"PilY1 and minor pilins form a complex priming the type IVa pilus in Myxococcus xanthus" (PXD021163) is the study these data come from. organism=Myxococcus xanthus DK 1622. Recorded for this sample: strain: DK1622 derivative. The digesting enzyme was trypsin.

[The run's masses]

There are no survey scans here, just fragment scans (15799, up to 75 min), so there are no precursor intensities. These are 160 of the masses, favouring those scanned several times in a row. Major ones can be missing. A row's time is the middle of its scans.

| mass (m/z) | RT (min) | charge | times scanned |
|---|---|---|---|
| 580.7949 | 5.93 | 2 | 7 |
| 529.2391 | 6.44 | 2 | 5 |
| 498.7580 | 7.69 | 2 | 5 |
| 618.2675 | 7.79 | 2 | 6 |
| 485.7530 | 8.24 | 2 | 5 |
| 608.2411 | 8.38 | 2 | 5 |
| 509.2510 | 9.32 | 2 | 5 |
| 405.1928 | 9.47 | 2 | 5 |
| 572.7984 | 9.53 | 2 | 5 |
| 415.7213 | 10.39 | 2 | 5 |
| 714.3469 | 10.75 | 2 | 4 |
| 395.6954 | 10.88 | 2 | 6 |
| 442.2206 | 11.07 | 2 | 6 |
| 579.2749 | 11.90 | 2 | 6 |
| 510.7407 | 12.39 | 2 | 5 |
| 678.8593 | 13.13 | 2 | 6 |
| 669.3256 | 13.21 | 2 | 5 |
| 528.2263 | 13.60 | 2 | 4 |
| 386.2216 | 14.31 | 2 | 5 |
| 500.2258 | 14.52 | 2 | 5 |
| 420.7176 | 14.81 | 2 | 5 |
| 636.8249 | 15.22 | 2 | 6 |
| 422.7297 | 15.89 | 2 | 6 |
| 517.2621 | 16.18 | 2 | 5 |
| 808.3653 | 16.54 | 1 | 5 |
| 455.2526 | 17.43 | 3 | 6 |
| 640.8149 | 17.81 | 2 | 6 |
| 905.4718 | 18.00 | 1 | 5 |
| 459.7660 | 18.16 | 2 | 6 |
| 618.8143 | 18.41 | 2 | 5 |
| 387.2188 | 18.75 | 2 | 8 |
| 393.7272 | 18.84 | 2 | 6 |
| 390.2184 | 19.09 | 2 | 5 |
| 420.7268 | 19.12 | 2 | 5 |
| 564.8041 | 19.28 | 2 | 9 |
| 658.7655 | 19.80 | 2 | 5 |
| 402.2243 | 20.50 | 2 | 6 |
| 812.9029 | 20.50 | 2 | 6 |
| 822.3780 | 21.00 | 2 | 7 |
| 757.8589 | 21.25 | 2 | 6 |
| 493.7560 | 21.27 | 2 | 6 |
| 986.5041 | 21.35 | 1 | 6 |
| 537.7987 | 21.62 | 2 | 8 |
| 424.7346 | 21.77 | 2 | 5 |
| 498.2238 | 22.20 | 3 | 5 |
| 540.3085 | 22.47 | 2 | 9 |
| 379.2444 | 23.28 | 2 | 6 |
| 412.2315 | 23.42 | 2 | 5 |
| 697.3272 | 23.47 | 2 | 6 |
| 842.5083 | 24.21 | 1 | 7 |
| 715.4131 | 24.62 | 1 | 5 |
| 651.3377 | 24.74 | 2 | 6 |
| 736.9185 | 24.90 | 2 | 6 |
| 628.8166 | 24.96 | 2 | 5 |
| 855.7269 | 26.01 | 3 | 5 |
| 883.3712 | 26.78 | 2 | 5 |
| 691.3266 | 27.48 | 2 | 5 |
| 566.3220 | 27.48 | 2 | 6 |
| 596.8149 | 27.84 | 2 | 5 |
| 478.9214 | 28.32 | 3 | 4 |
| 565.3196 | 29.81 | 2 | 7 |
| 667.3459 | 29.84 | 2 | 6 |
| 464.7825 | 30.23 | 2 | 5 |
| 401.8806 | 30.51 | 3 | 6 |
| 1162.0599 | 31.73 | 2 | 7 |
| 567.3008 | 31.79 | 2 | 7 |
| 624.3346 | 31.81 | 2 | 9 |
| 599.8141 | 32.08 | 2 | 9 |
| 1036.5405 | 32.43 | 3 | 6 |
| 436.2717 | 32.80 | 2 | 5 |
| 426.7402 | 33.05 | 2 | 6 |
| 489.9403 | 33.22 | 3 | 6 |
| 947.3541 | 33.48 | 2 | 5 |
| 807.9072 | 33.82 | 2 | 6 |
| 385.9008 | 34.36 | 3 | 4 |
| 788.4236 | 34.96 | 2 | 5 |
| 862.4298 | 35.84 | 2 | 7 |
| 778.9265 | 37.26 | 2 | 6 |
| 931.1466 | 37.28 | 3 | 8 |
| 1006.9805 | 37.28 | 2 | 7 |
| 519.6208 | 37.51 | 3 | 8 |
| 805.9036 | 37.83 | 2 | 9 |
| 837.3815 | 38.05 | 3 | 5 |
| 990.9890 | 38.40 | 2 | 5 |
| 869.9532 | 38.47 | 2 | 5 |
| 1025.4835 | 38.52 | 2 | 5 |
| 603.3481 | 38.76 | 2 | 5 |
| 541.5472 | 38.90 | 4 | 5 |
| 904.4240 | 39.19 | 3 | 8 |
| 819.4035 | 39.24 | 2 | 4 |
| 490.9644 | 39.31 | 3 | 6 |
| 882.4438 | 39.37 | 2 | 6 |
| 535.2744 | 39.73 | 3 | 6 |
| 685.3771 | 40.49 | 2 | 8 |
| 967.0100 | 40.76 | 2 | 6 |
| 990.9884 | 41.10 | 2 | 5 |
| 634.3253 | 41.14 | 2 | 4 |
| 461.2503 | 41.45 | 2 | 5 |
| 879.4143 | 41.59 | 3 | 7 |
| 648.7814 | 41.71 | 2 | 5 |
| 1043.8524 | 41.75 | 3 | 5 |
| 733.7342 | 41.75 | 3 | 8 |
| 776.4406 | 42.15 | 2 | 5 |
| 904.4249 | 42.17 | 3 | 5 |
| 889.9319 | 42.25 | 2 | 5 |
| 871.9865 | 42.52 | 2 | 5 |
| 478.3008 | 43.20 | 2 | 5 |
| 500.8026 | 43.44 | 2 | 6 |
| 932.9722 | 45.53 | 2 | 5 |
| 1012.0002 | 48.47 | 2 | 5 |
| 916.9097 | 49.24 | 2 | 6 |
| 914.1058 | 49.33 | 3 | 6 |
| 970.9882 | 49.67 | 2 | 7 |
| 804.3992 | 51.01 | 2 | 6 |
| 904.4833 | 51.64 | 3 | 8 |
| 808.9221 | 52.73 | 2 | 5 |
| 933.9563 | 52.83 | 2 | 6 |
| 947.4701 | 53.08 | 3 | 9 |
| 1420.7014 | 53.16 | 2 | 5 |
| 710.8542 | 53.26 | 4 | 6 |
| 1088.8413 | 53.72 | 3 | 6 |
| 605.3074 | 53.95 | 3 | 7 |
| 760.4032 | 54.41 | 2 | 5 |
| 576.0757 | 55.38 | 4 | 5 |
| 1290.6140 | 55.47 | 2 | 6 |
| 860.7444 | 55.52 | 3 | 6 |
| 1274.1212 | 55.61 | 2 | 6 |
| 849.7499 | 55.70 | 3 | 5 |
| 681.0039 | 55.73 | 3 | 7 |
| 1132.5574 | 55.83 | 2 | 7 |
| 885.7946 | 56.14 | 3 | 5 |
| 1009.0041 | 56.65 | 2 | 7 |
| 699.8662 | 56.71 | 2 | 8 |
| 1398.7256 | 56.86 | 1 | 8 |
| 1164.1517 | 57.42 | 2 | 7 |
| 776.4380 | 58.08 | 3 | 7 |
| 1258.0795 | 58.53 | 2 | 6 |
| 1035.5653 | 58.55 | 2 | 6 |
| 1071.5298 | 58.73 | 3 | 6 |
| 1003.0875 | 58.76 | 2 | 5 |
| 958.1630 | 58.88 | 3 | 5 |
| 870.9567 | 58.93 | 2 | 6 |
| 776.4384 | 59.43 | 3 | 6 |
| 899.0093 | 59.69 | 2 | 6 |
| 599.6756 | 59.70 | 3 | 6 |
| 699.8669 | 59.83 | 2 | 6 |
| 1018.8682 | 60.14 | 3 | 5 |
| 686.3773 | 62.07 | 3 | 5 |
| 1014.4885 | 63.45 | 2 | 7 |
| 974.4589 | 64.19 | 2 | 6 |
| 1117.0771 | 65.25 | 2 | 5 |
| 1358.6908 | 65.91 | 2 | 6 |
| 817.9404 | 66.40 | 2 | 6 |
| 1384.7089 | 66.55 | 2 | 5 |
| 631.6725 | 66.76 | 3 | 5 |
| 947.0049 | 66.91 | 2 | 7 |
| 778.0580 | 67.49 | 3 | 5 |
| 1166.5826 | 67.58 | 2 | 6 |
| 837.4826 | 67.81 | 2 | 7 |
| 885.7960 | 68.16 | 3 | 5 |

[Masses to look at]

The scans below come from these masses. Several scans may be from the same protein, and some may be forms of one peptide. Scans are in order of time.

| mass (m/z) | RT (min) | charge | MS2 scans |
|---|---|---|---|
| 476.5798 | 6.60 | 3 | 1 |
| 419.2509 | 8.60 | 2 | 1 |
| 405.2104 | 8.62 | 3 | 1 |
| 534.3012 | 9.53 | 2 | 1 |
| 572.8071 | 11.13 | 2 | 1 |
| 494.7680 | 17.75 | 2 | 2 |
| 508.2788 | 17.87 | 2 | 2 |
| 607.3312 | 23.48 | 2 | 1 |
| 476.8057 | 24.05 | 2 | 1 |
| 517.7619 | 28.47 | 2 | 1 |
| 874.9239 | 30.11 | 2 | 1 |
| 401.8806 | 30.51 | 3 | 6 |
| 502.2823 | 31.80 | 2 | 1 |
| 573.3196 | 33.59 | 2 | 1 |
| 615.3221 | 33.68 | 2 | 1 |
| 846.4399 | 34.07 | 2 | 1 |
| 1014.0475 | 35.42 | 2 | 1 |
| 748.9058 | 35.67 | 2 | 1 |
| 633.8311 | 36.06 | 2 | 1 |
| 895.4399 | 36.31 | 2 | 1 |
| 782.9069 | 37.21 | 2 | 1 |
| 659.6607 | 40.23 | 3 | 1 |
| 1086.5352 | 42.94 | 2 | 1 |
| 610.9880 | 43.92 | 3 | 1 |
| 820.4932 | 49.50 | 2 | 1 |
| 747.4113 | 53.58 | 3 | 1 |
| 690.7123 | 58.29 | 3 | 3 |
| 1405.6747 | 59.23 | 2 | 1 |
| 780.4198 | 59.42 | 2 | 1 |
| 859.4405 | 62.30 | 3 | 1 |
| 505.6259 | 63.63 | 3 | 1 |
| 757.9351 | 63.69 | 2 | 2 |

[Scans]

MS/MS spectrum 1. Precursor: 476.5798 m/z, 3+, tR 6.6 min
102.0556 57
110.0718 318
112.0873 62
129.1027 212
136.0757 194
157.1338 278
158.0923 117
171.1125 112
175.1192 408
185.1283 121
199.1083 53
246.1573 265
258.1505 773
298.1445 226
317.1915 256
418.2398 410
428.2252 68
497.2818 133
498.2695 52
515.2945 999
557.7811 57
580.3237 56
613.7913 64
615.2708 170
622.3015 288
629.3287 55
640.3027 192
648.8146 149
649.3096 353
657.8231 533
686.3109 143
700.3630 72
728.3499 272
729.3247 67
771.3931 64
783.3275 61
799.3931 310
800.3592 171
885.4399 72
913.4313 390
Interpreted peaks: 102.0556 -> imm E, 112.0873 -> imm R-NH3, 157.1338 -> a2, 158.0923 -> y1-NH3, 171.1125 -> int. PT-CO, 175.1192 -> y1, 185.1283 -> b2, 199.1083 -> int. PT, 246.1573 -> y2, 258.1505 -> y5(2+), 317.1915 -> y3, 418.2398 -> y4, 497.2818 -> y5-H2O, 498.2695 -> y5-NH3, 515.2945 -> y5, 557.7811 -> y10(2+), 613.7913 -> y11-NH3(2+), 622.3015 -> y11(2+), 629.3287 -> y6, 648.8146 -> y12-H2O(2+), 649.3096 -> y12-NH3(2+), 657.8231 -> y12(2+), 700.3630 -> y7, 728.3499 -> b6, 771.3931 -> a7, 799.3931 -> b7, 885.4399 -> a8, 913.4313 -> b8
Candidate sequences: {"IAEREEANPTAAR": 0.99}

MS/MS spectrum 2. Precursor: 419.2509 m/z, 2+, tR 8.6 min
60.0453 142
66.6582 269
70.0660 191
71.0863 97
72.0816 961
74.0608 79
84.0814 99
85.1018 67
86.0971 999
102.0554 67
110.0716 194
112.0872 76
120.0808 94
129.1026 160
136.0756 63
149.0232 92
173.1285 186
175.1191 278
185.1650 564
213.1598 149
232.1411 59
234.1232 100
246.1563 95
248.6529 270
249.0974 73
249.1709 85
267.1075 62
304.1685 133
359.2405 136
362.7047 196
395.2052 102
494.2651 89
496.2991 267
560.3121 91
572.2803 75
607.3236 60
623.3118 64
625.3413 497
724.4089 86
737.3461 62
Interpreted peaks: 72.0816 -> imm V, 86.0971 -> imm L/I, 102.0554 -> imm E, 110.0716 -> imm H, 112.0872 -> imm R-NH3, 175.1191 -> y1, 185.1650 -> a2, 213.1598 -> b2, 246.1563 -> y2, 248.6529 -> y4(2+), 249.0974 -> int. EH-H2O, 267.1075 -> int. EH, 304.1685 -> y5-H2O(2+), 359.2405 -> y3, 362.7047 -> y6(2+), 496.2991 -> y4, 625.3413 -> y5, 724.4089 -> y6
Candidate sequences: {"LVEHIAR": 0.99}

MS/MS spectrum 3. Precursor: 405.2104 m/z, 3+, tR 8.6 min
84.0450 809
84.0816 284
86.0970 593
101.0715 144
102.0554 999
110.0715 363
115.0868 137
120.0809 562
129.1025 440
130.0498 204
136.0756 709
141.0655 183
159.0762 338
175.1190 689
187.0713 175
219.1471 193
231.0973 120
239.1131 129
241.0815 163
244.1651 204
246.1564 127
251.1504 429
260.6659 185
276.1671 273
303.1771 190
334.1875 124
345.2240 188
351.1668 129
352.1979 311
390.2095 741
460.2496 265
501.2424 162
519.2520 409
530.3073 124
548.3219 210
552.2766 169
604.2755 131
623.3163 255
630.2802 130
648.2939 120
Interpreted peaks: 84.0450 -> imm E-H2O, 86.0970 -> imm L/I, 101.0715 -> imm Q, 102.0554 -> imm E, 110.0715 -> imm H, 175.1190 -> y1, 251.1504 -> b2, 303.1771 -> y2, 334.1875 -> b3-H2O, 352.1979 -> b3, 390.2095 -> y3, 501.2424 -> y4-H2O, 519.2520 -> y4, 548.3219 -> b5-H2O, 630.2802 -> y5-H2O, 648.2939 -> y5
Candidate sequences: {"LHTLTEESQR": 0.99}

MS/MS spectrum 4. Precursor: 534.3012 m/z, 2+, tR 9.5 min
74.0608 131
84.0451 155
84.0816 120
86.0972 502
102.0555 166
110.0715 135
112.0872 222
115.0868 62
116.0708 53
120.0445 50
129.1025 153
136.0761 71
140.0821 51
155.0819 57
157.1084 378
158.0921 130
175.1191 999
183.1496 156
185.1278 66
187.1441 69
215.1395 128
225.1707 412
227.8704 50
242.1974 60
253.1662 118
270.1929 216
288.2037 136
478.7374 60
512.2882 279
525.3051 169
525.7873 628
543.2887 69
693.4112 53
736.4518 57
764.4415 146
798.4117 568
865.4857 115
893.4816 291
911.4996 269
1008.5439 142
Interpreted peaks: 74.0608 -> imm T, 84.0451 -> imm E-H2O, 86.0972 -> imm L/I, 102.0555 -> imm E, 112.0872 -> imm R-NH3, 155.0819 -> int. PG, 157.1084 -> y1-H2O, 158.0921 -> y1-NH3, 175.1191 -> y1, 242.1974 -> a2, 253.1662 -> b2-NH3, 270.1929 -> b2, 525.7873 -> precursor-NH3(2+), 543.2887 -> y5, 693.4112 -> b7, 736.4518 -> a8, 764.4415 -> b8, 798.4117 -> y8, 865.4857 -> a9, 893.4816 -> b9, 911.4996 -> y9
Candidate sequences: {"RLPGTPAAER": 0.99}

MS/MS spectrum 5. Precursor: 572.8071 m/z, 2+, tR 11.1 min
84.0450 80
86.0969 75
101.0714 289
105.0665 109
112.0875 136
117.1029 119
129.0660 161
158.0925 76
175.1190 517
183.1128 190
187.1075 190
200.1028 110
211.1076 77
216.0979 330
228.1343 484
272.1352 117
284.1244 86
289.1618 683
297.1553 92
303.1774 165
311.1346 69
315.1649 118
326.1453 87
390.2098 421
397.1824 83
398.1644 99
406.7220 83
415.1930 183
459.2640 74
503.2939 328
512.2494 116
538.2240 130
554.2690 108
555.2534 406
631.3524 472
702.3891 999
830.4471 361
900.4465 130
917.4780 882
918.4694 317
Interpreted peaks: 84.0450 -> imm Q-NH3, 101.0714 -> a2, 112.0875 -> imm R-NH3, 129.0660 -> b2, 158.0925 -> y1-NH3, 175.1190 -> y1, 228.1343 -> b3, 315.1649 -> int. KAD, 415.1930 -> y4-NH3, 631.3524 -> y6, 900.4465 -> y9-NH3, 917.4780 -> y9
Candidate sequences: {"GAVASQAKADAR": 0.60, "GAVSAQAKADAR": 0.30}
These differ by one swap of neighbours.

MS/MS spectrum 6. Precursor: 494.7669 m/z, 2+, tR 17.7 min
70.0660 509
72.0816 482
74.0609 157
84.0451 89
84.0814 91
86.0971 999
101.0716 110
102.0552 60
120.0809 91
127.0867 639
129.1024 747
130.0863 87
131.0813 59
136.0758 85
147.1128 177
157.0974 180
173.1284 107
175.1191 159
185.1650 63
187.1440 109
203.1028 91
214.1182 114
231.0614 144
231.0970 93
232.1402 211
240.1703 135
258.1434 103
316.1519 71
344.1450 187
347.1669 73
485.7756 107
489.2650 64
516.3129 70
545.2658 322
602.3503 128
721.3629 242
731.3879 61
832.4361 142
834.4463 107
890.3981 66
Interpreted peaks: 72.0816 -> imm V, 74.0609 -> imm T, 84.0451 -> imm E-H2O, 84.0814 -> imm K-NH3, 86.0971 -> imm L/I, 102.0552 -> imm E, 129.1024 -> a2, 130.0863 -> y1-NH3, 147.1128 -> y1, 157.0974 -> b2, 203.1028 -> int. TE-CO, 214.1182 -> int. NV, 231.0970 -> int. TE, 258.1434 -> b3, 489.2650 -> y4, 602.3503 -> y5, 731.3879 -> y6, 832.4361 -> y7
Candidate sequences: {"GVTEINVEK": 0.99}

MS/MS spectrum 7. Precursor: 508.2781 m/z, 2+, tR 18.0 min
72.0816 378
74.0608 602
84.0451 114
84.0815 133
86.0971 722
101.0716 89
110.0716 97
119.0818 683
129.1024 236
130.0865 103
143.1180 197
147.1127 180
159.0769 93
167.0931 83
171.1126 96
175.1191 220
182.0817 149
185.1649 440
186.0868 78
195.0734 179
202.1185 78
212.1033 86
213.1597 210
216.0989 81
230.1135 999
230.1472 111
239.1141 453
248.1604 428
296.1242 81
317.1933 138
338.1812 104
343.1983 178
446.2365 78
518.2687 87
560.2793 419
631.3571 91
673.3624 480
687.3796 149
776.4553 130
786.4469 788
Interpreted peaks: 74.0608 -> a1, 84.0451 -> imm E-H2O, 86.0971 -> imm L/I, 101.0716 -> imm Q, 175.1191 -> y1, 202.1185 -> a2, 212.1033 -> b2-H2O, 230.1135 -> b2, 317.1933 -> y3, 343.1983 -> b3, 446.2365 -> y4, 560.2793 -> y5, 673.3624 -> y6, 786.4469 -> y7
Candidate sequences: {"TQLLNEAAR": 0.99}

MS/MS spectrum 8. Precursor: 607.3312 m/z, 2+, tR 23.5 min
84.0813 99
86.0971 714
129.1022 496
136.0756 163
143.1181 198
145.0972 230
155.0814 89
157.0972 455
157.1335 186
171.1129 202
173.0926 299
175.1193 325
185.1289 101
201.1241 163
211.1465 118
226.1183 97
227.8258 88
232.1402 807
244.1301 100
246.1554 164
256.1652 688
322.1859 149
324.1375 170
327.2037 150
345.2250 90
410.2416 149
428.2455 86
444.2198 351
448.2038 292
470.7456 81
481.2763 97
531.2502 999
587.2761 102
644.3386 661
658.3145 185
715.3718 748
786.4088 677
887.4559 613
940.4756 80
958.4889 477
Interpreted peaks: 86.0971 -> imm L/I, 129.1022 -> a2, 143.1181 -> int. VA-CO, 145.0972 -> int. AT-CO, 155.0814 -> int. AT-H2O, 157.0972 -> b2, 157.1335 -> int. AI-CO, 171.1129 -> int. VA, 173.0926 -> int. AT, 175.1193 -> y1, 185.1289 -> int. AI, 201.1241 -> int. IS, 226.1183 -> int. ATA-H2O, 232.1402 -> y2, 244.1301 -> int. ATA, 256.1652 -> b3, 327.2037 -> b4, 410.2416 -> b5-H2O, 428.2455 -> b5, 444.2198 -> y4, 470.7456 -> y10-H2O(2+), 481.2763 -> b6-H2O, 531.2502 -> y5, 644.3386 -> y6, 715.3718 -> y7, 786.4088 -> y8, 887.4559 -> y9, 940.4756 -> y10-H2O, 958.4889 -> y10
Candidate sequences: {"GVVATAAISPDGR": 0.99}

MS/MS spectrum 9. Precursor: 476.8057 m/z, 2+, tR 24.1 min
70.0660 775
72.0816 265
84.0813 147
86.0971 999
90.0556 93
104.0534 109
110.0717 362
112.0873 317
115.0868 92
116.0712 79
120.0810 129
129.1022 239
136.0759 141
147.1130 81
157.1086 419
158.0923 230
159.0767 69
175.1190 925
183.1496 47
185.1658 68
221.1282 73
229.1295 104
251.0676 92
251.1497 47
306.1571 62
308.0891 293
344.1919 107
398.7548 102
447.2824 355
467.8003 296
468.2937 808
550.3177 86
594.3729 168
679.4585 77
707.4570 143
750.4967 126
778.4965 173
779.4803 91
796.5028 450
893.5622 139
Interpreted peaks: 70.0660 -> imm P, 86.0971 -> imm L/I, 112.0873 -> imm R-NH3, 157.1086 -> y1-H2O, 158.0923 -> y1-NH3, 175.1190 -> y1, 229.1295 -> y2-NH3, 398.7548 -> y7(2+), 467.8003 -> precursor-H2O(2+), 468.2937 -> precursor-NH3(2+), 594.3729 -> b5, 679.4585 -> a6, 707.4570 -> b6, 750.4967 -> a7, 778.4965 -> b7, 779.4803 -> y7-NH3, 796.5028 -> y7
Candidate sequences: {"RPLLNLAR": 0.98}

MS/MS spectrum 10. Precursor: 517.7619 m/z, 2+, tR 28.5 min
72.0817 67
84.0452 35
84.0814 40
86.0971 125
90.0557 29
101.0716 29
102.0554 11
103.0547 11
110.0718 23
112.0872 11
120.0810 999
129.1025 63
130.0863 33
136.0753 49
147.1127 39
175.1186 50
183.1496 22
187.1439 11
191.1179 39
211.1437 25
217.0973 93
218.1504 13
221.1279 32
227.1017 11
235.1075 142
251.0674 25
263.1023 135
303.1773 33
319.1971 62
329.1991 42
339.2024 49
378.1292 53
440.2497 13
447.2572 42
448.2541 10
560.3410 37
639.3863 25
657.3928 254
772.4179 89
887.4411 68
Interpreted peaks: 84.0452 -> imm Q-NH3, 84.0814 -> imm K-NH3, 86.0971 -> imm L/I, 101.0716 -> imm Q, 120.0810 -> imm F, 129.1025 -> y1-H2O, 130.0863 -> y1-NH3, 147.1127 -> y1, 183.1496 -> int. PL-CO, 211.1437 -> int. PL, 218.1504 -> y2, 235.1075 -> a2, 263.1023 -> b2, 319.1971 -> y3, 329.1991 -> y6(2+), 339.2024 -> int. PLQ, 378.1292 -> b3, 440.2497 -> int. PLQT, 447.2572 -> y4, 560.3410 -> y5, 639.3863 -> y6-H2O, 657.3928 -> y6, 772.4179 -> y7, 887.4411 -> y8
Candidate sequences: {"FDDPLQTAK": 0.99}

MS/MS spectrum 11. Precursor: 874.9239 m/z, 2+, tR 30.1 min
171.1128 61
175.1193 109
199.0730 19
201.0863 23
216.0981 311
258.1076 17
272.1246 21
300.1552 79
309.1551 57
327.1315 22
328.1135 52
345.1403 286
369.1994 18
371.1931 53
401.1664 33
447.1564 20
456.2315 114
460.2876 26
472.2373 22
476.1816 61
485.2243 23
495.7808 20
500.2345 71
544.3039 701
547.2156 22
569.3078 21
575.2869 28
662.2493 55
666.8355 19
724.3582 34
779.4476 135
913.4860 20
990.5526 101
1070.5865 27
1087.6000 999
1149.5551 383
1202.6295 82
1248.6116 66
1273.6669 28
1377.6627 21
Interpreted peaks: 175.1193 -> y1, 199.0730 -> b2-NH3, 216.0981 -> b2, 258.1076 -> int. QE, 309.1551 -> int. PPN, 327.1315 -> b3-H2O, 328.1135 -> b3-NH3, 345.1403 -> b3, 369.1994 -> y3, 447.1564 -> int. EMAD, 456.2315 -> y4, 476.1816 -> b4, 495.7808 -> y9(2+), 544.3039 -> y10(2+), 547.2156 -> b5, 662.2493 -> b6, 779.4476 -> y7, 990.5526 -> y9, 1087.6000 -> y10, 1202.6295 -> y11, 1273.6669 -> y12
Candidate sequences: {"SQEMADPPNPLLSGHR": 0.99}

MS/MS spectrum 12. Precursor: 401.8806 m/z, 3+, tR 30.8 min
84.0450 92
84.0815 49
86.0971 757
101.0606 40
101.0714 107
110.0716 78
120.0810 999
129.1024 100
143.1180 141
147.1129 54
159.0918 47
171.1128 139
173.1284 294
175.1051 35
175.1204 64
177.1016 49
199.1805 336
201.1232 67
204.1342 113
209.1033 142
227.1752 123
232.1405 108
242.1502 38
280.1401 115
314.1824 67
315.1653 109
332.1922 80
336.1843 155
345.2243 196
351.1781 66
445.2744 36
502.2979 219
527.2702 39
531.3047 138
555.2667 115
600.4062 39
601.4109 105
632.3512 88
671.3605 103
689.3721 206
Interpreted peaks: 84.0450 -> imm Q-NH3, 84.0815 -> imm K-NH3, 86.0971 -> imm L/I, 101.0714 -> imm Q, 110.0716 -> imm H, 120.0810 -> imm F, 129.1024 -> y1-H2O, 147.1129 -> y1, 204.1342 -> y2, 209.1033 -> b2, 242.1502 -> int. LQ, 280.1401 -> b3, 314.1824 -> y3-H2O, 315.1653 -> y3-NH3, 332.1922 -> y3, 351.1781 -> b4, 445.2744 -> y4, 502.2979 -> y5, 527.2702 -> a6, 555.2667 -> b6
Candidate sequences: {"AHAAFGFGLQGK": 0.99}
Likely interfering peptide: LGTWLGR, charge 2, m/z 401.73; its peaks: 171.1128 -> b2, 175.1204 -> y1, 232.1405 -> y2, 345.2243 -> y3, 531.3047 -> y4, 632.3512 -> y5, 689.3721 -> y6

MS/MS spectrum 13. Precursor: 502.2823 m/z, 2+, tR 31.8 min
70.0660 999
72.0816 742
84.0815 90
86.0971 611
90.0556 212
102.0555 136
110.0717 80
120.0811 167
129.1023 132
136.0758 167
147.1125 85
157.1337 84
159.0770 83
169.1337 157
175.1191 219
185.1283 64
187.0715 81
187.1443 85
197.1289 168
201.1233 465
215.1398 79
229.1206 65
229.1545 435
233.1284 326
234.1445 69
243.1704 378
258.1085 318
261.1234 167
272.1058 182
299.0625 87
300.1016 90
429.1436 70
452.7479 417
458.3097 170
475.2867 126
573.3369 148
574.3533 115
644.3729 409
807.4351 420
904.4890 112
Interpreted peaks: 70.0660 -> imm P, 72.0816 -> imm V, 86.0971 -> imm L/I, 136.0758 -> imm Y, 159.0770 -> int. AD-CO, 169.1337 -> a2, 175.1191 -> y1, 187.0715 -> int. AD, 197.1289 -> b2, 233.1284 -> int. PY-CO, 258.1085 -> int. ADA, 261.1234 -> int. PY, 452.7479 -> y8(2+), 458.3097 -> y4, 573.3369 -> y5, 644.3729 -> y6, 807.4351 -> y7, 904.4890 -> y8
Candidate sequences: {"VPYADAVLR": 0.99}

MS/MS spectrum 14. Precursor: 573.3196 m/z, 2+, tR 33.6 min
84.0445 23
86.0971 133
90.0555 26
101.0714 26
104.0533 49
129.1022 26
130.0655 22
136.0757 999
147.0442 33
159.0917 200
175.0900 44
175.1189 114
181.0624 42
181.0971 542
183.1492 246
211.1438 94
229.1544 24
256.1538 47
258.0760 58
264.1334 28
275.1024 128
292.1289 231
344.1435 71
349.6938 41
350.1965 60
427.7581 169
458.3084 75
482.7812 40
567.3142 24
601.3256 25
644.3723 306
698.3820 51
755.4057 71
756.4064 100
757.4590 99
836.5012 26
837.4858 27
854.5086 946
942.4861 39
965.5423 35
Interpreted peaks: 84.0445 -> imm E-H2O, 86.0971 -> imm L/I, 101.0714 -> imm Q, 136.0757 -> imm Y, 175.1189 -> y1, 183.1492 -> int. PI-CO, 211.1438 -> int. PI, 264.1334 -> a2, 275.1024 -> b2-NH3, 292.1289 -> b2, 427.7581 -> y8(2+), 458.3084 -> y4, 482.7812 -> y9-H2O(2+), 567.3142 -> int. PIGEAV, 644.3723 -> y6, 757.4590 -> y7, 836.5012 -> y8-H2O, 837.4858 -> y8-NH3, 854.5086 -> y8, 965.5423 -> y9-NH3
Candidate sequences: {"YQPIGEAVLR": 0.99}

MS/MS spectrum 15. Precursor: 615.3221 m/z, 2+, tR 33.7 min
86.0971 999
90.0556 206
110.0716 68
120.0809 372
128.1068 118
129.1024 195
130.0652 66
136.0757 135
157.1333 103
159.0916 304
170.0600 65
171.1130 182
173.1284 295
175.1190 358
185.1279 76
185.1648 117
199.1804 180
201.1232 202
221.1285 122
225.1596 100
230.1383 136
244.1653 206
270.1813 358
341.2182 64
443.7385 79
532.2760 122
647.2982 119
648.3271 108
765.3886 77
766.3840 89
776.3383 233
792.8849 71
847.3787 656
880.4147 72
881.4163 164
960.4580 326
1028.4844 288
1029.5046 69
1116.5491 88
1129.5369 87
Interpreted peaks: 86.0971 -> imm L/I, 157.1333 -> int. IA-CO, 171.1130 -> b2, 175.1190 -> y1, 185.1279 -> int. IA, 270.1813 -> b3, 341.2182 -> int. GVIA, 532.2760 -> y4, 647.2982 -> y5, 776.3383 -> y6, 847.3787 -> y7, 960.4580 -> y8, 1116.5491 -> y10
Candidate sequences: {"LGVIAEDELDR": 0.99}

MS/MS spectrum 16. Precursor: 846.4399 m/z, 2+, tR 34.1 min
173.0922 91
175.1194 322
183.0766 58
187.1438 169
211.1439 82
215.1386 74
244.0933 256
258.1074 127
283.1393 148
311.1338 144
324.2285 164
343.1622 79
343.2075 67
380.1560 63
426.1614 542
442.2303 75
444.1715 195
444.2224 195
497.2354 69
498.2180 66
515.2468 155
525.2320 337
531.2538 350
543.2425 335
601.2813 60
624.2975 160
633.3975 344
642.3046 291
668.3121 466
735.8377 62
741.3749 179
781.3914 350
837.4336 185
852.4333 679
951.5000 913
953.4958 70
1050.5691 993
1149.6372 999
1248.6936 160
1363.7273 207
Interpreted peaks: 173.0922 -> a2, 175.1194 -> y1, 183.0766 -> b2-H2O, 244.0933 -> int. GAD, 258.1074 -> b3, 311.1338 -> b4-H2O, 343.1622 -> int. GADV, 426.1614 -> b5-H2O, 444.1715 -> b5, 444.2224 -> y4, 515.2468 -> a6, 525.2320 -> b6-H2O, 531.2538 -> y5, 543.2425 -> b6, 624.2975 -> b7-H2O, 642.3046 -> b7, 668.3121 -> y6, 741.3749 -> b8, 781.3914 -> y7, 837.4336 -> precursor-H2O(2+), 852.4333 -> y8, 951.5000 -> y9, 1050.5691 -> y10, 1149.6372 -> y11, 1248.6936 -> y12, 1363.7273 -> y13
Candidate sequences: {"EAGADVVVVAIHSGPDR": 0.99}

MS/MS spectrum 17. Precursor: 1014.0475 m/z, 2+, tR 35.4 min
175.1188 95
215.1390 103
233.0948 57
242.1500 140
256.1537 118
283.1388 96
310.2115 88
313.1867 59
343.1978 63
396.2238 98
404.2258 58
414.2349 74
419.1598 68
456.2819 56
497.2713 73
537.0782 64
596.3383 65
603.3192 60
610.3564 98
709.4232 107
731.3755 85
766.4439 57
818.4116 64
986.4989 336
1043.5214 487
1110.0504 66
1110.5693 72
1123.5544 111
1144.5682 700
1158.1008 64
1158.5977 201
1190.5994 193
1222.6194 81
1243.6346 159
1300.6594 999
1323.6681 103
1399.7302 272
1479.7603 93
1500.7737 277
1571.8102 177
Interpreted peaks: 175.1188 -> y1, 215.1390 -> b2, 242.1500 -> int. LQ, 310.2115 -> b3-H2O, 313.1867 -> int. LQA, 343.1978 -> int. TLQ, 404.2258 -> y3, 414.2349 -> int. TLQA, 456.2819 -> b4, 603.3192 -> y5, 610.3564 -> b6-H2O, 709.4232 -> b7-H2O, 731.3755 -> y7, 766.4439 -> b8-H2O, 818.4116 -> y8, 986.4989 -> y10, 1043.5214 -> y11, 1144.5682 -> y12, 1243.6346 -> y13, 1300.6594 -> y14, 1399.7302 -> y15, 1500.7737 -> y16, 1571.8102 -> y17
Candidate sequences: {"LTLQATVGVTGPASGAAQTQR": 0.99}

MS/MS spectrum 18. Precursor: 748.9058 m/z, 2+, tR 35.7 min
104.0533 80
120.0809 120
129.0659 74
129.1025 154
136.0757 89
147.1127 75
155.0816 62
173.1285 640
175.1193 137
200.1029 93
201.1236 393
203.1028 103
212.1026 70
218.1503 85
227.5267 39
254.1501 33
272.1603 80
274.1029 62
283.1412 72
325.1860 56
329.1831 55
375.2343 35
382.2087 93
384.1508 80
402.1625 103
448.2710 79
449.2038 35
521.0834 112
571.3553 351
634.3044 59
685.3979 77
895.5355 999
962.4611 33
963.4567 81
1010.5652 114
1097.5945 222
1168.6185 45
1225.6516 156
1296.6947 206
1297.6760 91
Interpreted peaks: 129.0659 -> int. AG, 173.1285 -> a2, 175.1193 -> y1, 200.1029 -> int. AGA, 201.1236 -> b2, 212.1026 -> int. PN, 254.1501 -> b3-H2O, 272.1603 -> b3, 274.1029 -> int. ASD, 325.1860 -> int. PNL, 329.1831 -> b4, 375.2343 -> y3, 382.2087 -> b5-H2O, 448.2710 -> y8(2+), 571.3553 -> y5, 895.5355 -> y8, 1010.5652 -> y9, 1097.5945 -> y10, 1225.6516 -> y12, 1296.6947 -> y13
Candidate sequences: {"TVAGASDPNLPVSIR": 0.98}

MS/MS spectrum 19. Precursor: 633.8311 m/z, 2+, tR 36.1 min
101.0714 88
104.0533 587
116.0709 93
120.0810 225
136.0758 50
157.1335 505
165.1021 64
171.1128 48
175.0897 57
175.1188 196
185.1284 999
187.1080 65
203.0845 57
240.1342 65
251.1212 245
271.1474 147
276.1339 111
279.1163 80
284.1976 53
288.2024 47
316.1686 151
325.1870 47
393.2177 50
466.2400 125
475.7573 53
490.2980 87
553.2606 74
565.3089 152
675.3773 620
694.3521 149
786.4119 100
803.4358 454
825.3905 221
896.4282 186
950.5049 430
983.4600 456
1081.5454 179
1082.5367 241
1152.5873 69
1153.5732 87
Interpreted peaks: 104.0533 -> imm M, 136.0758 -> imm Y, 157.1335 -> a2, 171.1128 -> int. AV, 175.0897 -> int. AM-CO, 175.1188 -> y1, 185.1284 -> b2, 187.1080 -> int. VS, 203.0845 -> int. AM, 284.1976 -> b3, 466.2400 -> y4, 565.3089 -> y5, 694.3521 -> y6, 825.3905 -> y7, 896.4282 -> y8, 983.4600 -> y9, 1082.5367 -> y10, 1153.5732 -> y11
Candidate sequences: {"LAVSAMEVGAYR": 0.99}
Likely interfering peptide: LAMFQGQTTLR, charge 2, m/z 633.34; its peaks: 288.2024 -> y2, 316.1686 -> b3, 490.2980 -> y4, 675.3773 -> y6, 803.4358 -> y7, 950.5049 -> y8, 1081.5454 -> y9, 1152.5873 -> y10

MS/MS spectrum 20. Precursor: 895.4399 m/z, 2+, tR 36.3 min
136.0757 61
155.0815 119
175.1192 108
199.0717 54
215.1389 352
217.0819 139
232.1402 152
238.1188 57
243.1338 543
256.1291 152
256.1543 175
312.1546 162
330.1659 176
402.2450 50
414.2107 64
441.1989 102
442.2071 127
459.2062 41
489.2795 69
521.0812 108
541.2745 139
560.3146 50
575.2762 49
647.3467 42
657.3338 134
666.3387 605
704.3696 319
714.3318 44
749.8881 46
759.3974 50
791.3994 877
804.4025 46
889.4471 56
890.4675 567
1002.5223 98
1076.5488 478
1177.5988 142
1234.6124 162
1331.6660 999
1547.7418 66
Interpreted peaks: 155.0815 -> int. PG, 175.1192 -> y1, 199.0717 -> int. ES-H2O, 215.1389 -> a2, 217.0819 -> int. ES, 232.1402 -> y2, 238.1188 -> int. PGT-H2O, 243.1338 -> b2, 256.1291 -> int. PGT, 312.1546 -> b3-H2O, 330.1659 -> b3, 402.2450 -> y4, 441.1989 -> b4-H2O, 442.2071 -> int. PGTW, 459.2062 -> b4, 489.2795 -> y5, 541.2745 -> int. PGTWV, 560.3146 -> y6, 647.3467 -> y7, 657.3338 -> y14-H2O(2+), 666.3387 -> y14(2+), 704.3696 -> y8, 714.3318 -> b7, 791.3994 -> y9, 890.4675 -> y10, 1076.5488 -> y11, 1177.5988 -> y12, 1234.6124 -> y13, 1331.6660 -> y14, 1547.7418 -> y16
Candidate sequences: {"LESEPGTWVSGSASGLGR": 0.99}

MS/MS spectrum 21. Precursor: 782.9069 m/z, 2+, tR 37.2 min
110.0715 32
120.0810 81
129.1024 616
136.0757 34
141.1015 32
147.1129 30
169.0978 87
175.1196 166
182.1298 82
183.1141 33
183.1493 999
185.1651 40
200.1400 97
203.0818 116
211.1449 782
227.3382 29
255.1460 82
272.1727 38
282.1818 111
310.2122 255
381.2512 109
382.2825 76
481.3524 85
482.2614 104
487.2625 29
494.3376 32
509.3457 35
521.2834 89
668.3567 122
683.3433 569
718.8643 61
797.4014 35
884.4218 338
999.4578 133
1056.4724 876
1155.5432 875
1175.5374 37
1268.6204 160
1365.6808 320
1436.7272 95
Interpreted peaks: 120.0810 -> imm F, 141.1015 -> int. AP-CO, 169.0978 -> int. AP, 175.1196 -> y1, 182.1298 -> b2-H2O, 183.1141 -> b2-NH3, 183.1493 -> int. PI-CO, 200.1400 -> b2, 211.1449 -> int. PI, 282.1818 -> int. API, 310.2122 -> int. PIV, 381.2512 -> int. APIV, 481.3524 -> a5, 482.2614 -> int. PIVGD, 509.3457 -> b5, 521.2834 -> y5, 668.3567 -> y6, 683.3433 -> y13(2+), 718.8643 -> y14(2+), 797.4014 -> y7, 884.4218 -> y8, 999.4578 -> y9, 1056.4724 -> y10, 1155.5432 -> y11, 1268.6204 -> y12, 1365.6808 -> y13, 1436.7272 -> y14
Candidate sequences: {"KAPIVGDSEFGAAFR": 0.99}

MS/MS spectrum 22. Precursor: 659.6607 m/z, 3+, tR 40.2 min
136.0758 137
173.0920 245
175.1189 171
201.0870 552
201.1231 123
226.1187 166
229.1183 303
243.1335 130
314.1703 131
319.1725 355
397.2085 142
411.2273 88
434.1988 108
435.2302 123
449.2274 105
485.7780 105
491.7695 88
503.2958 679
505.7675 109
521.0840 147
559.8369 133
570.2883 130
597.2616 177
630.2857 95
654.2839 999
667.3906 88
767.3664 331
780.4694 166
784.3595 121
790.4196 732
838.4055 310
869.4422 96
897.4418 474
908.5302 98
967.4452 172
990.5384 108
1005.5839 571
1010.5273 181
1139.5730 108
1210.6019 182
Interpreted peaks: 136.0758 -> imm Y, 173.0920 -> a2, 175.1189 -> y1, 201.0870 -> b2, 243.1335 -> int. LE, 319.1725 -> y3, 434.1988 -> y4, 449.2274 -> b9(2+), 505.7675 -> b10(2+), 570.2883 -> b11(2+), 597.2616 -> y5, 630.2857 -> b6, 654.2839 -> y6, 767.3664 -> y7, 784.3595 -> b8, 838.4055 -> y8, 869.4422 -> a9, 897.4418 -> b9, 967.4452 -> y9, 1010.5273 -> b10, 1139.5730 -> b11, 1210.6019 -> b12
Candidate sequences: {"AETGRDPGLLEAIGYDSGR": 0.99}
Likely interfering peptide: AELPQLEHIIR, charge 2, m/z 659.88; its peaks: 314.1703 -> b3, 667.3906 -> y5, 780.4694 -> y6, 908.5302 -> y7, 1005.5839 -> y8

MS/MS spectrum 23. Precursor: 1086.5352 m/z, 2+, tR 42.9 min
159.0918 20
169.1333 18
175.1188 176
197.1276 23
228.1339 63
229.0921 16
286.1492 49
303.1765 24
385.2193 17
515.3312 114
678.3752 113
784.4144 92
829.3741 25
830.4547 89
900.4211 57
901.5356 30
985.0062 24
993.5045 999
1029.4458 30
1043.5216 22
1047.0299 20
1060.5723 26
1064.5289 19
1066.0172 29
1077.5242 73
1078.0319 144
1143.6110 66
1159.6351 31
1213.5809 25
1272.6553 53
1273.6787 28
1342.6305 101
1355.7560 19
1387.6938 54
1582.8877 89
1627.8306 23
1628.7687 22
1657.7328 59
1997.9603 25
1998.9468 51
Interpreted peaks: 159.0918 -> imm W, 175.1188 -> y1, 228.1339 -> int. NI, 229.0921 -> int. GGN, 286.1492 -> y2-NH3, 303.1765 -> y2, 385.2193 -> y3-NH3, 515.3312 -> y4, 829.3741 -> b15(2+), 830.4547 -> y6, 900.4211 -> b9, 985.0062 -> y17-NH3(2+), 993.5045 -> y17(2+), 1029.4458 -> b10, 1077.5242 -> precursor-H2O(2+), 1078.0319 -> precursor-NH3(2+), 1143.6110 -> y9, 1213.5809 -> b12, 1272.6553 -> y10, 1342.6305 -> b13, 1387.6938 -> y11, 1627.8306 -> y13-NH3, 1657.7328 -> b15, 1997.9603 -> b18, 1998.9468 -> b18 isotope
Candidate sequences: {"ADGGNITRDEALEWELVQR": 0.99}

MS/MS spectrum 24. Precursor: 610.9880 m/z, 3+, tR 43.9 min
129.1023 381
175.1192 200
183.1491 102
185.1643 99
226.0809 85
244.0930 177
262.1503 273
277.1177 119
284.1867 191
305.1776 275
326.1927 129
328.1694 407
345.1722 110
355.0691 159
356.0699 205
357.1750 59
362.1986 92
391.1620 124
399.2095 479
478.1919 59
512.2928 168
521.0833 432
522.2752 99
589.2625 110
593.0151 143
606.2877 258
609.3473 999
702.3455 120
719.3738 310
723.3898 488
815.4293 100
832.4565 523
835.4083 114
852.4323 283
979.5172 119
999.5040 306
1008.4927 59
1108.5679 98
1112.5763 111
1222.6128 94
Interpreted peaks: 175.1192 -> y1, 226.0809 -> int. NE-H2O, 244.0930 -> int. NE, 262.1503 -> y2, 277.1177 -> int. FE, 305.1776 -> y5(2+), 357.1750 -> int. NEL, 362.1986 -> y6(2+), 391.1620 -> int. FNE, 399.2095 -> y3, 478.1919 -> int. SFNE, 512.2928 -> y4, 589.2625 -> b5-NH3, 606.2877 -> b5, 609.3473 -> y5, 702.3455 -> b6-NH3, 719.3738 -> b6, 723.3898 -> y6, 815.4293 -> b7-NH3, 832.4565 -> b7, 835.4083 -> y7-NH3, 852.4323 -> y7, 979.5172 -> b8, 999.5040 -> y8, 1108.5679 -> b9, 1112.5763 -> y9, 1222.6128 -> b10
Candidate sequences: {"KSFNELLFENPLHSR": 0.99}

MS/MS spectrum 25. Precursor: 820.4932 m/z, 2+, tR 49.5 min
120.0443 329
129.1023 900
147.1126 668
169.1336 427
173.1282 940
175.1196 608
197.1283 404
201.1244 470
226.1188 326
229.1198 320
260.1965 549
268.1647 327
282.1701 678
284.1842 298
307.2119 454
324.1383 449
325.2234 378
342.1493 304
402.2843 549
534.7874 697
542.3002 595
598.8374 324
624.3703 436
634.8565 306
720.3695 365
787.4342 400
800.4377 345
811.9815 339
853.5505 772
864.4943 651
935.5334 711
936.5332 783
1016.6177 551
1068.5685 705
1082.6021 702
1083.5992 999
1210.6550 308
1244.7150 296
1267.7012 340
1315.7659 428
Interpreted peaks: 129.1023 -> y1-H2O, 147.1126 -> y1, 260.1965 -> y2, 268.1647 -> int. PVA, 307.2119 -> b3-H2O, 325.2234 -> b3, 542.3002 -> b10(2+), 598.8374 -> b11(2+), 624.3703 -> b6, 787.4342 -> b7, 811.9815 -> precursor-NH3(2+), 853.5505 -> y8, 1016.6177 -> y9, 1244.7150 -> y11, 1267.7012 -> b12, 1315.7659 -> y12
Candidate sequences: {"KPVAEVYPQALALLK": 0.99}
Likely interfering peptide: SLNNQFASFIDKVR, charge 2, m/z 819.93; its peaks: 175.1196 -> y1, 201.1244 -> b2, 402.2843 -> y3, 864.4943 -> y7, 935.5334 -> y8, 1082.6021 -> y9, 1210.6550 -> y10

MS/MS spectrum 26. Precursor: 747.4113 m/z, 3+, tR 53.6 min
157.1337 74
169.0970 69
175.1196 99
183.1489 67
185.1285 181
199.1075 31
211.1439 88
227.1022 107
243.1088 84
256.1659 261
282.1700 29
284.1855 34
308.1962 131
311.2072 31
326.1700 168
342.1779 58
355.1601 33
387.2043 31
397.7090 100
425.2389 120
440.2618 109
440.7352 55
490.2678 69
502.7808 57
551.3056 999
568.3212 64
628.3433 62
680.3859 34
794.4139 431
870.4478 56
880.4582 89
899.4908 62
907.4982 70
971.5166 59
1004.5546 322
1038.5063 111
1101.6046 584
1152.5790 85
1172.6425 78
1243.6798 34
Interpreted peaks: 157.1337 -> a2, 169.0970 -> int. AP, 175.1196 -> y1, 183.1489 -> int. PL-CO, 185.1285 -> b2, 199.1075 -> int. PE-CO, 211.1439 -> int. PL, 227.1022 -> int. PE, 256.1659 -> b3, 308.1962 -> int. PPL, 326.1700 -> int. PEV, 355.1601 -> int. PEQ, 387.2043 -> b4, 397.7090 -> y7(2+), 425.2389 -> int. PEVV, 440.2618 -> y4, 502.7808 -> y9(2+), 551.3056 -> y10(2+), 568.3212 -> y5, 794.4139 -> y7, 880.4582 -> b9-H2O, 907.4982 -> y8, 1004.5546 -> y9, 1101.6046 -> y10, 1172.6425 -> y11, 1243.6798 -> y12
Candidate sequences: {"LAAMPEVVSVAAPPLPEQPAPR": 0.99}

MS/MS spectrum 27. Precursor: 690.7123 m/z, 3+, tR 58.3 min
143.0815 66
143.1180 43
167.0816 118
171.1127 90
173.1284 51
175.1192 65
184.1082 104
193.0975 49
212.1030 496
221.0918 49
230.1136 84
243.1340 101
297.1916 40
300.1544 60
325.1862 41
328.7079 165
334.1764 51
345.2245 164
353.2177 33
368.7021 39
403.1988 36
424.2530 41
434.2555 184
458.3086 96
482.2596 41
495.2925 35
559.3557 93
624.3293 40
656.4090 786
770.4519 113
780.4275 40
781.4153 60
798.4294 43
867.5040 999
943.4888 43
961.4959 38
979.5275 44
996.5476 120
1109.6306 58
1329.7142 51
Interpreted peaks: 143.0815 -> b2, 143.1180 -> int. IG-CO, 171.1127 -> int. IG, 175.1192 -> y1, 193.0975 -> int. GY-CO, 212.1030 -> b3-H2O, 221.0918 -> int. GY, 230.1136 -> b3, 243.1340 -> int. LE, 300.1544 -> int. GLE, 325.1862 -> b4-H2O, 328.7079 -> y6(2+), 334.1764 -> int. GYL, 345.2245 -> y3, 434.2555 -> y8(2+), 458.3086 -> y4, 495.2925 -> b6-H2O, 559.3557 -> y5, 624.3293 -> b7-H2O, 656.4090 -> y6, 770.4519 -> y7, 780.4275 -> b9-H2O, 798.4294 -> b9, 867.5040 -> y8, 943.4888 -> b10-H2O, 961.4959 -> b10, 979.5275 -> y9-NH3, 996.5476 -> y9, 1109.6306 -> y10, 1329.7142 -> y12
Candidate sequences: {"AASIGLEVGYLEPNPTIGLR": 0.99}

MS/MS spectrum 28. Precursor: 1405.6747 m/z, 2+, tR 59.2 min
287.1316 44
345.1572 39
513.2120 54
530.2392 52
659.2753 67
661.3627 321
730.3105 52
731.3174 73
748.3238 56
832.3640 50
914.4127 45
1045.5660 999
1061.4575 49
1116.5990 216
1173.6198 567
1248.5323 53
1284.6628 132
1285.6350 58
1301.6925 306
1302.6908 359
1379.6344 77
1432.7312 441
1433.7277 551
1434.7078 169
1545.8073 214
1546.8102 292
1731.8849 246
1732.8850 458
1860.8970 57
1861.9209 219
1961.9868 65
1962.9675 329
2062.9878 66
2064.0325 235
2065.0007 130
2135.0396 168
Interpreted peaks: 287.1316 -> b3, 530.2392 -> b6-H2O, 659.2753 -> b7-H2O, 661.3627 -> y6, 730.3105 -> b8-H2O, 748.3238 -> b8, 1045.5660 -> y10, 1061.4575 -> b11-H2O, 1116.5990 -> y11, 1173.6198 -> y12, 1248.5323 -> b12-NH3, 1284.6628 -> y13-NH3, 1301.6925 -> y13, 1302.6908 -> y13 isotope, 1432.7312 -> y14, 1433.7277 -> y14 isotope, 1545.8073 -> y15, 1546.8102 -> y15 isotope, 1731.8849 -> y16, 1732.8850 -> y16 isotope, 1860.8970 -> y17, 1961.9868 -> y18, 2062.9878 -> y19
Candidate sequences: {"TGQGGFEATTEWLMQGAPSSLGTTQVR": 0.85, "AGQSGFEATTEWLMQGAPSSLGTTQVR": 0.05}
More than one sequence is compatible with the scan.

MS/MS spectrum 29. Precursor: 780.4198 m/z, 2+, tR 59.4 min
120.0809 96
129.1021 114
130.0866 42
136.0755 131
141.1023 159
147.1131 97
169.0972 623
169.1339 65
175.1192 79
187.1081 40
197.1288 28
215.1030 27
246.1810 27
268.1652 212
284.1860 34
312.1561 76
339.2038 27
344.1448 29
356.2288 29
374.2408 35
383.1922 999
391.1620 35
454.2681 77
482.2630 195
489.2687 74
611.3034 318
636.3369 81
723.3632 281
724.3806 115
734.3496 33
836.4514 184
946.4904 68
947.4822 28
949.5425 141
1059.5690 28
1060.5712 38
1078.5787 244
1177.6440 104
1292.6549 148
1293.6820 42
Interpreted peaks: no assignments
Candidate sequences: unassigned

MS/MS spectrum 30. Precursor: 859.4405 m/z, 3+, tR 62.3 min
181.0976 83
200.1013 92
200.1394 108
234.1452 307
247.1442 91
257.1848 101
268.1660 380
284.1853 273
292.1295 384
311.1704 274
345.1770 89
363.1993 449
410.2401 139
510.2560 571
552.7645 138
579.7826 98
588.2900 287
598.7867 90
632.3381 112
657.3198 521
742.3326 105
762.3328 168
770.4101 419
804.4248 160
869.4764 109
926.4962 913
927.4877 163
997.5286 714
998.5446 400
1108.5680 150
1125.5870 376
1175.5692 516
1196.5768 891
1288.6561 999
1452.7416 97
Interpreted peaks: 200.1013 -> int. QA, 200.1394 -> b2, 234.1452 -> y2, 292.1295 -> int. YQ, 345.1770 -> y3-H2O, 363.1993 -> b3, 510.2560 -> y4, 552.7645 -> b11(2+), 579.7826 -> b12-NH3(2+), 588.2900 -> b12(2+), 632.3381 -> b6, 657.3198 -> y5, 770.4101 -> y6, 804.4248 -> b8, 869.4764 -> y7, 926.4962 -> y8, 997.5286 -> y9, 1108.5680 -> y10-NH3, 1125.5870 -> y10, 1175.5692 -> b12, 1288.6561 -> b13
Candidate sequences: {"KAYPATTAGQDALYQAGVLFFESK": 0.99}

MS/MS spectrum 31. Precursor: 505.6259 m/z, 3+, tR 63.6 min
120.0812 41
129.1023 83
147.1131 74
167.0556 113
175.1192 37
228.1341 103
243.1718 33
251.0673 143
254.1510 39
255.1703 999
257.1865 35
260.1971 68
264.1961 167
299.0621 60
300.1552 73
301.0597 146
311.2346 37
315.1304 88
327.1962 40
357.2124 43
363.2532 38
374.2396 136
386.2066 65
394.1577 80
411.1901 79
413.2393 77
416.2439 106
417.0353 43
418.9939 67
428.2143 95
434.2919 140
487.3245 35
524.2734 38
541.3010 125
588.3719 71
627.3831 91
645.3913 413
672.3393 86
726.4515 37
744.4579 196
Interpreted peaks: 129.1023 -> y1-H2O, 147.1131 -> y1, 243.1718 -> y2-NH3, 260.1971 -> y2, 300.1552 -> int. ADL, 315.1304 -> b3, 357.2124 -> y3-NH3, 374.2396 -> y3, 386.2066 -> int. GTIN, 411.1901 -> b4-NH3, 413.2393 -> int. ADLL, 428.2143 -> b4, 487.3245 -> y4, 524.2734 -> b5-NH3, 541.3010 -> b5, 588.3719 -> y5, 627.3831 -> y6-H2O, 645.3913 -> y6, 672.3393 -> b6, 726.4515 -> y7-H2O, 744.4579 -> y7
Candidate sequences: {"QADLLMVVGTINLK": 0.99}

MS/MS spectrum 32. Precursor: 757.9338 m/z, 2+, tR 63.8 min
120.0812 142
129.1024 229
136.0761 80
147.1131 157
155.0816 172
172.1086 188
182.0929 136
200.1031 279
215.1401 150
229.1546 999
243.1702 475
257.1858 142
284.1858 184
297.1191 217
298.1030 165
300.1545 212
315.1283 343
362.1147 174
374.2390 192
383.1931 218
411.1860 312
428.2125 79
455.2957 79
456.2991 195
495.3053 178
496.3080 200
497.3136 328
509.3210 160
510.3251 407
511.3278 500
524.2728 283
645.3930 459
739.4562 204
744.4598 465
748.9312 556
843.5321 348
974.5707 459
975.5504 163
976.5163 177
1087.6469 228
The same neutral mass as scan 31, at another charge and at about the same time. Shared peaks include scan 31's b3, b4, y1, y3, y6 and y7.
Interpreted peaks: 129.1024 -> y1-H2O, 147.1131 -> y1, 172.1086 -> a2, 182.0929 -> b2-H2O, 200.1031 -> b2, 215.1401 -> int. TI, 243.1702 -> y2-NH3, 297.1191 -> b3-H2O, 298.1030 -> b3-NH3, 300.1545 -> int. ADL, 315.1283 -> b3, 374.2390 -> y3, 411.1860 -> b4-NH3, 428.2125 -> b4, 524.2728 -> b5-NH3, 645.3930 -> y6, 744.4598 -> y7, 748.9312 -> precursor-H2O(2+), 843.5321 -> y8, 974.5707 -> y9, 1087.6469 -> y10
Candidate sequences: {"QADLLMVVGTINLK": 0.99}

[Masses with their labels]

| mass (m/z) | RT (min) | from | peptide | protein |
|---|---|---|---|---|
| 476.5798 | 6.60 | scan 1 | IAEREEANPTAAR | nuoB |
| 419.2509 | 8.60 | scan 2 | LVEHIAR | Thioester reductase (TE) domain-containing protein (Q1D7Z4) |
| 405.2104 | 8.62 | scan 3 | LHTLTEESQR | aglZ |
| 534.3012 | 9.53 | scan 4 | RLPGTPAAER | Competence lipoprotein ComL (Q1DAU0) |
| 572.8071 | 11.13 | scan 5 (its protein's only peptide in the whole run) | GAVASQAKADAR (uncertain) | pkn6, if the peptide is right (rests on one peptide) |
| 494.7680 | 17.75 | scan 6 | GVTEINVEK | Conserved domain protein (Q1DEA6) |
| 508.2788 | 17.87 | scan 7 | TQLLNEAAR | Conserved domain protein (Q1DEA6) |
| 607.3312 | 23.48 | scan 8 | GVVATAAISPDGR | WD domain G-beta repeat protein (Q1DEA5) |
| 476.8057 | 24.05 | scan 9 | RPLLNLAR | DUF3137 domain-containing protein (Q1DDQ5) |
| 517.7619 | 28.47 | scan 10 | FDDPLQTAK | 2',3'-cyclic-nucleotide 2'-phosphodiesterase (Q1CYX8) |
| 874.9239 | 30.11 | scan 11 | SQEMADPPNPLLSGHR | Lipid A deacylase LpxR family protein (Q1D5T4) |
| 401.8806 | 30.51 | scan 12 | AHAAFGFGLQGK | Outer membrane protein beta-barrel domain-containing protein (Q1CVX0) |
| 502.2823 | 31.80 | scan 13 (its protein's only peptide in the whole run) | VPYADAVLR | Class I glutamine amidotransferase family protein (Q1D283) (rests on one peptide) |
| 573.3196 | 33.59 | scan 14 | YQPIGEAVLR | Conserved domain protein (Q1DEA6) |
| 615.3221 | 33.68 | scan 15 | LGVIAEDELDR | Thioester reductase (TE) domain-containing protein (Q1D7Z4) |
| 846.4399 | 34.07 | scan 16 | EAGADVVVVAIHSGPDR | 2',3'-cyclic-nucleotide 2'-phosphodiesterase (Q1CYX8) |
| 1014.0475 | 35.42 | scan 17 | LTLQATVGVTGPASGAAQTQR | Lipid A deacylase LpxR family protein (Q1D5T4) |
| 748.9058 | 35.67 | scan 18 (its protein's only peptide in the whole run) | TVAGASDPNLPVSIR | pilH (rests on one peptide) |
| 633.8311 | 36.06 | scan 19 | LAVSAMEVGAYR | Conserved domain protein (Q1DEA6) |
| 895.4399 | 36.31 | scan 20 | LESEPGTWVSGSASGLGR | WD domain G-beta repeat protein (Q1DEA5) |
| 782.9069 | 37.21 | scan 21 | KAPIVGDSEFGAAFR | Lipid A deacylase LpxR family protein (Q1D5T4) |
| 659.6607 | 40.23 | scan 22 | AETGRDPGLLEAIGYDSGR | Conserved domain protein (Q1DEA6) |
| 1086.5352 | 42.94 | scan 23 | ADGGNITRDEALEWELVQR | Lipoprotein (Q1DEJ3) |
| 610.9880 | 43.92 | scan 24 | KSFNELLFENPLHSR | Conserved domain protein (Q1DEA6) |
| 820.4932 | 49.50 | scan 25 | KPVAEVYPQALALLK | Lipoprotein (Q1DEJ3) |
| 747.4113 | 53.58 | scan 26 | LAAMPEVVSVAAPPLPEQPAPR | Cell division protein FtsK (Q1D1Y3) |
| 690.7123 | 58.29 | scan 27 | AASIGLEVGYLEPNPTIGLR | Outer membrane protein beta-barrel domain-containing protein (Q1CVX0) |
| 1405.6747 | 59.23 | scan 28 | TGQGGFEATTEWLMQGAPSSLGTTQVR | Lipoprotein (Q1DEJ3) |
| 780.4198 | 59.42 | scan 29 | not assigned | - |
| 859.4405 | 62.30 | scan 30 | KAYPATTAGQDALYQAGVLFFESK | Conserved domain protein (Q1DEA6) |
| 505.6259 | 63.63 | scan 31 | QADLLMVVGTINLK | nuoB |
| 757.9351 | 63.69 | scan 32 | QADLLMVVGTINLK | nuoB |

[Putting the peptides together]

- Scans 1, 31 and 32: 2 peptides of NADH-quinone oxidoreductase subunit B (nuoB, Q1D8S3). These scans cover residues 75-88 and 166-178 of its 187 residues.
- Scans 2 and 15: 2 peptides of Thioester reductase (TE) domain-containing protein (MXAN_3020, Q1D7Z4). These scans cover residues 26-32 and 145-155 of its 380 residues.
- Scans 6, 7, 14, 19, 22, 24 and 30: 7 peptides of Conserved domain protein (MXAN_0751, Q1DEA6). These scans cover residues 92-115, 122-136, 144-155, 174-182, 312-321, 630-648 and 704-712 of its 726 residues.
- Scans 8 and 20: 2 peptides of WD domain G-beta repeat protein (MXAN_0752, Q1DEA5). These scans cover residues 38-55 and 448-460 of its 547 residues.
- Scans 10 and 16: 2 peptides of 2',3'-cyclic-nucleotide 2'-phosphodiesterase (MXAN_6266, Q1CYX8). These scans cover residues 195-203 and 211-227 of its 602 residues.
- Scans 11, 17 and 21: 3 peptides of Lipid A deacylase LpxR family protein (MXAN_3807, Q1D5T4). These scans cover residues 138-158, 304-318 and 332-347 of its 357 residues.
- Scans 12 and 27: 2 peptides of Outer membrane protein beta-barrel domain-containing protein (MXAN_7340, Q1CVX0). These scans cover residues 138-169 of its 174 residues.
- Scans 23, 25 and 28: 3 peptides of Lipoprotein (MXAN_0662, Q1DEJ3). These scans cover residues 46-60, 68-94 and 139-157 of its 174 residues.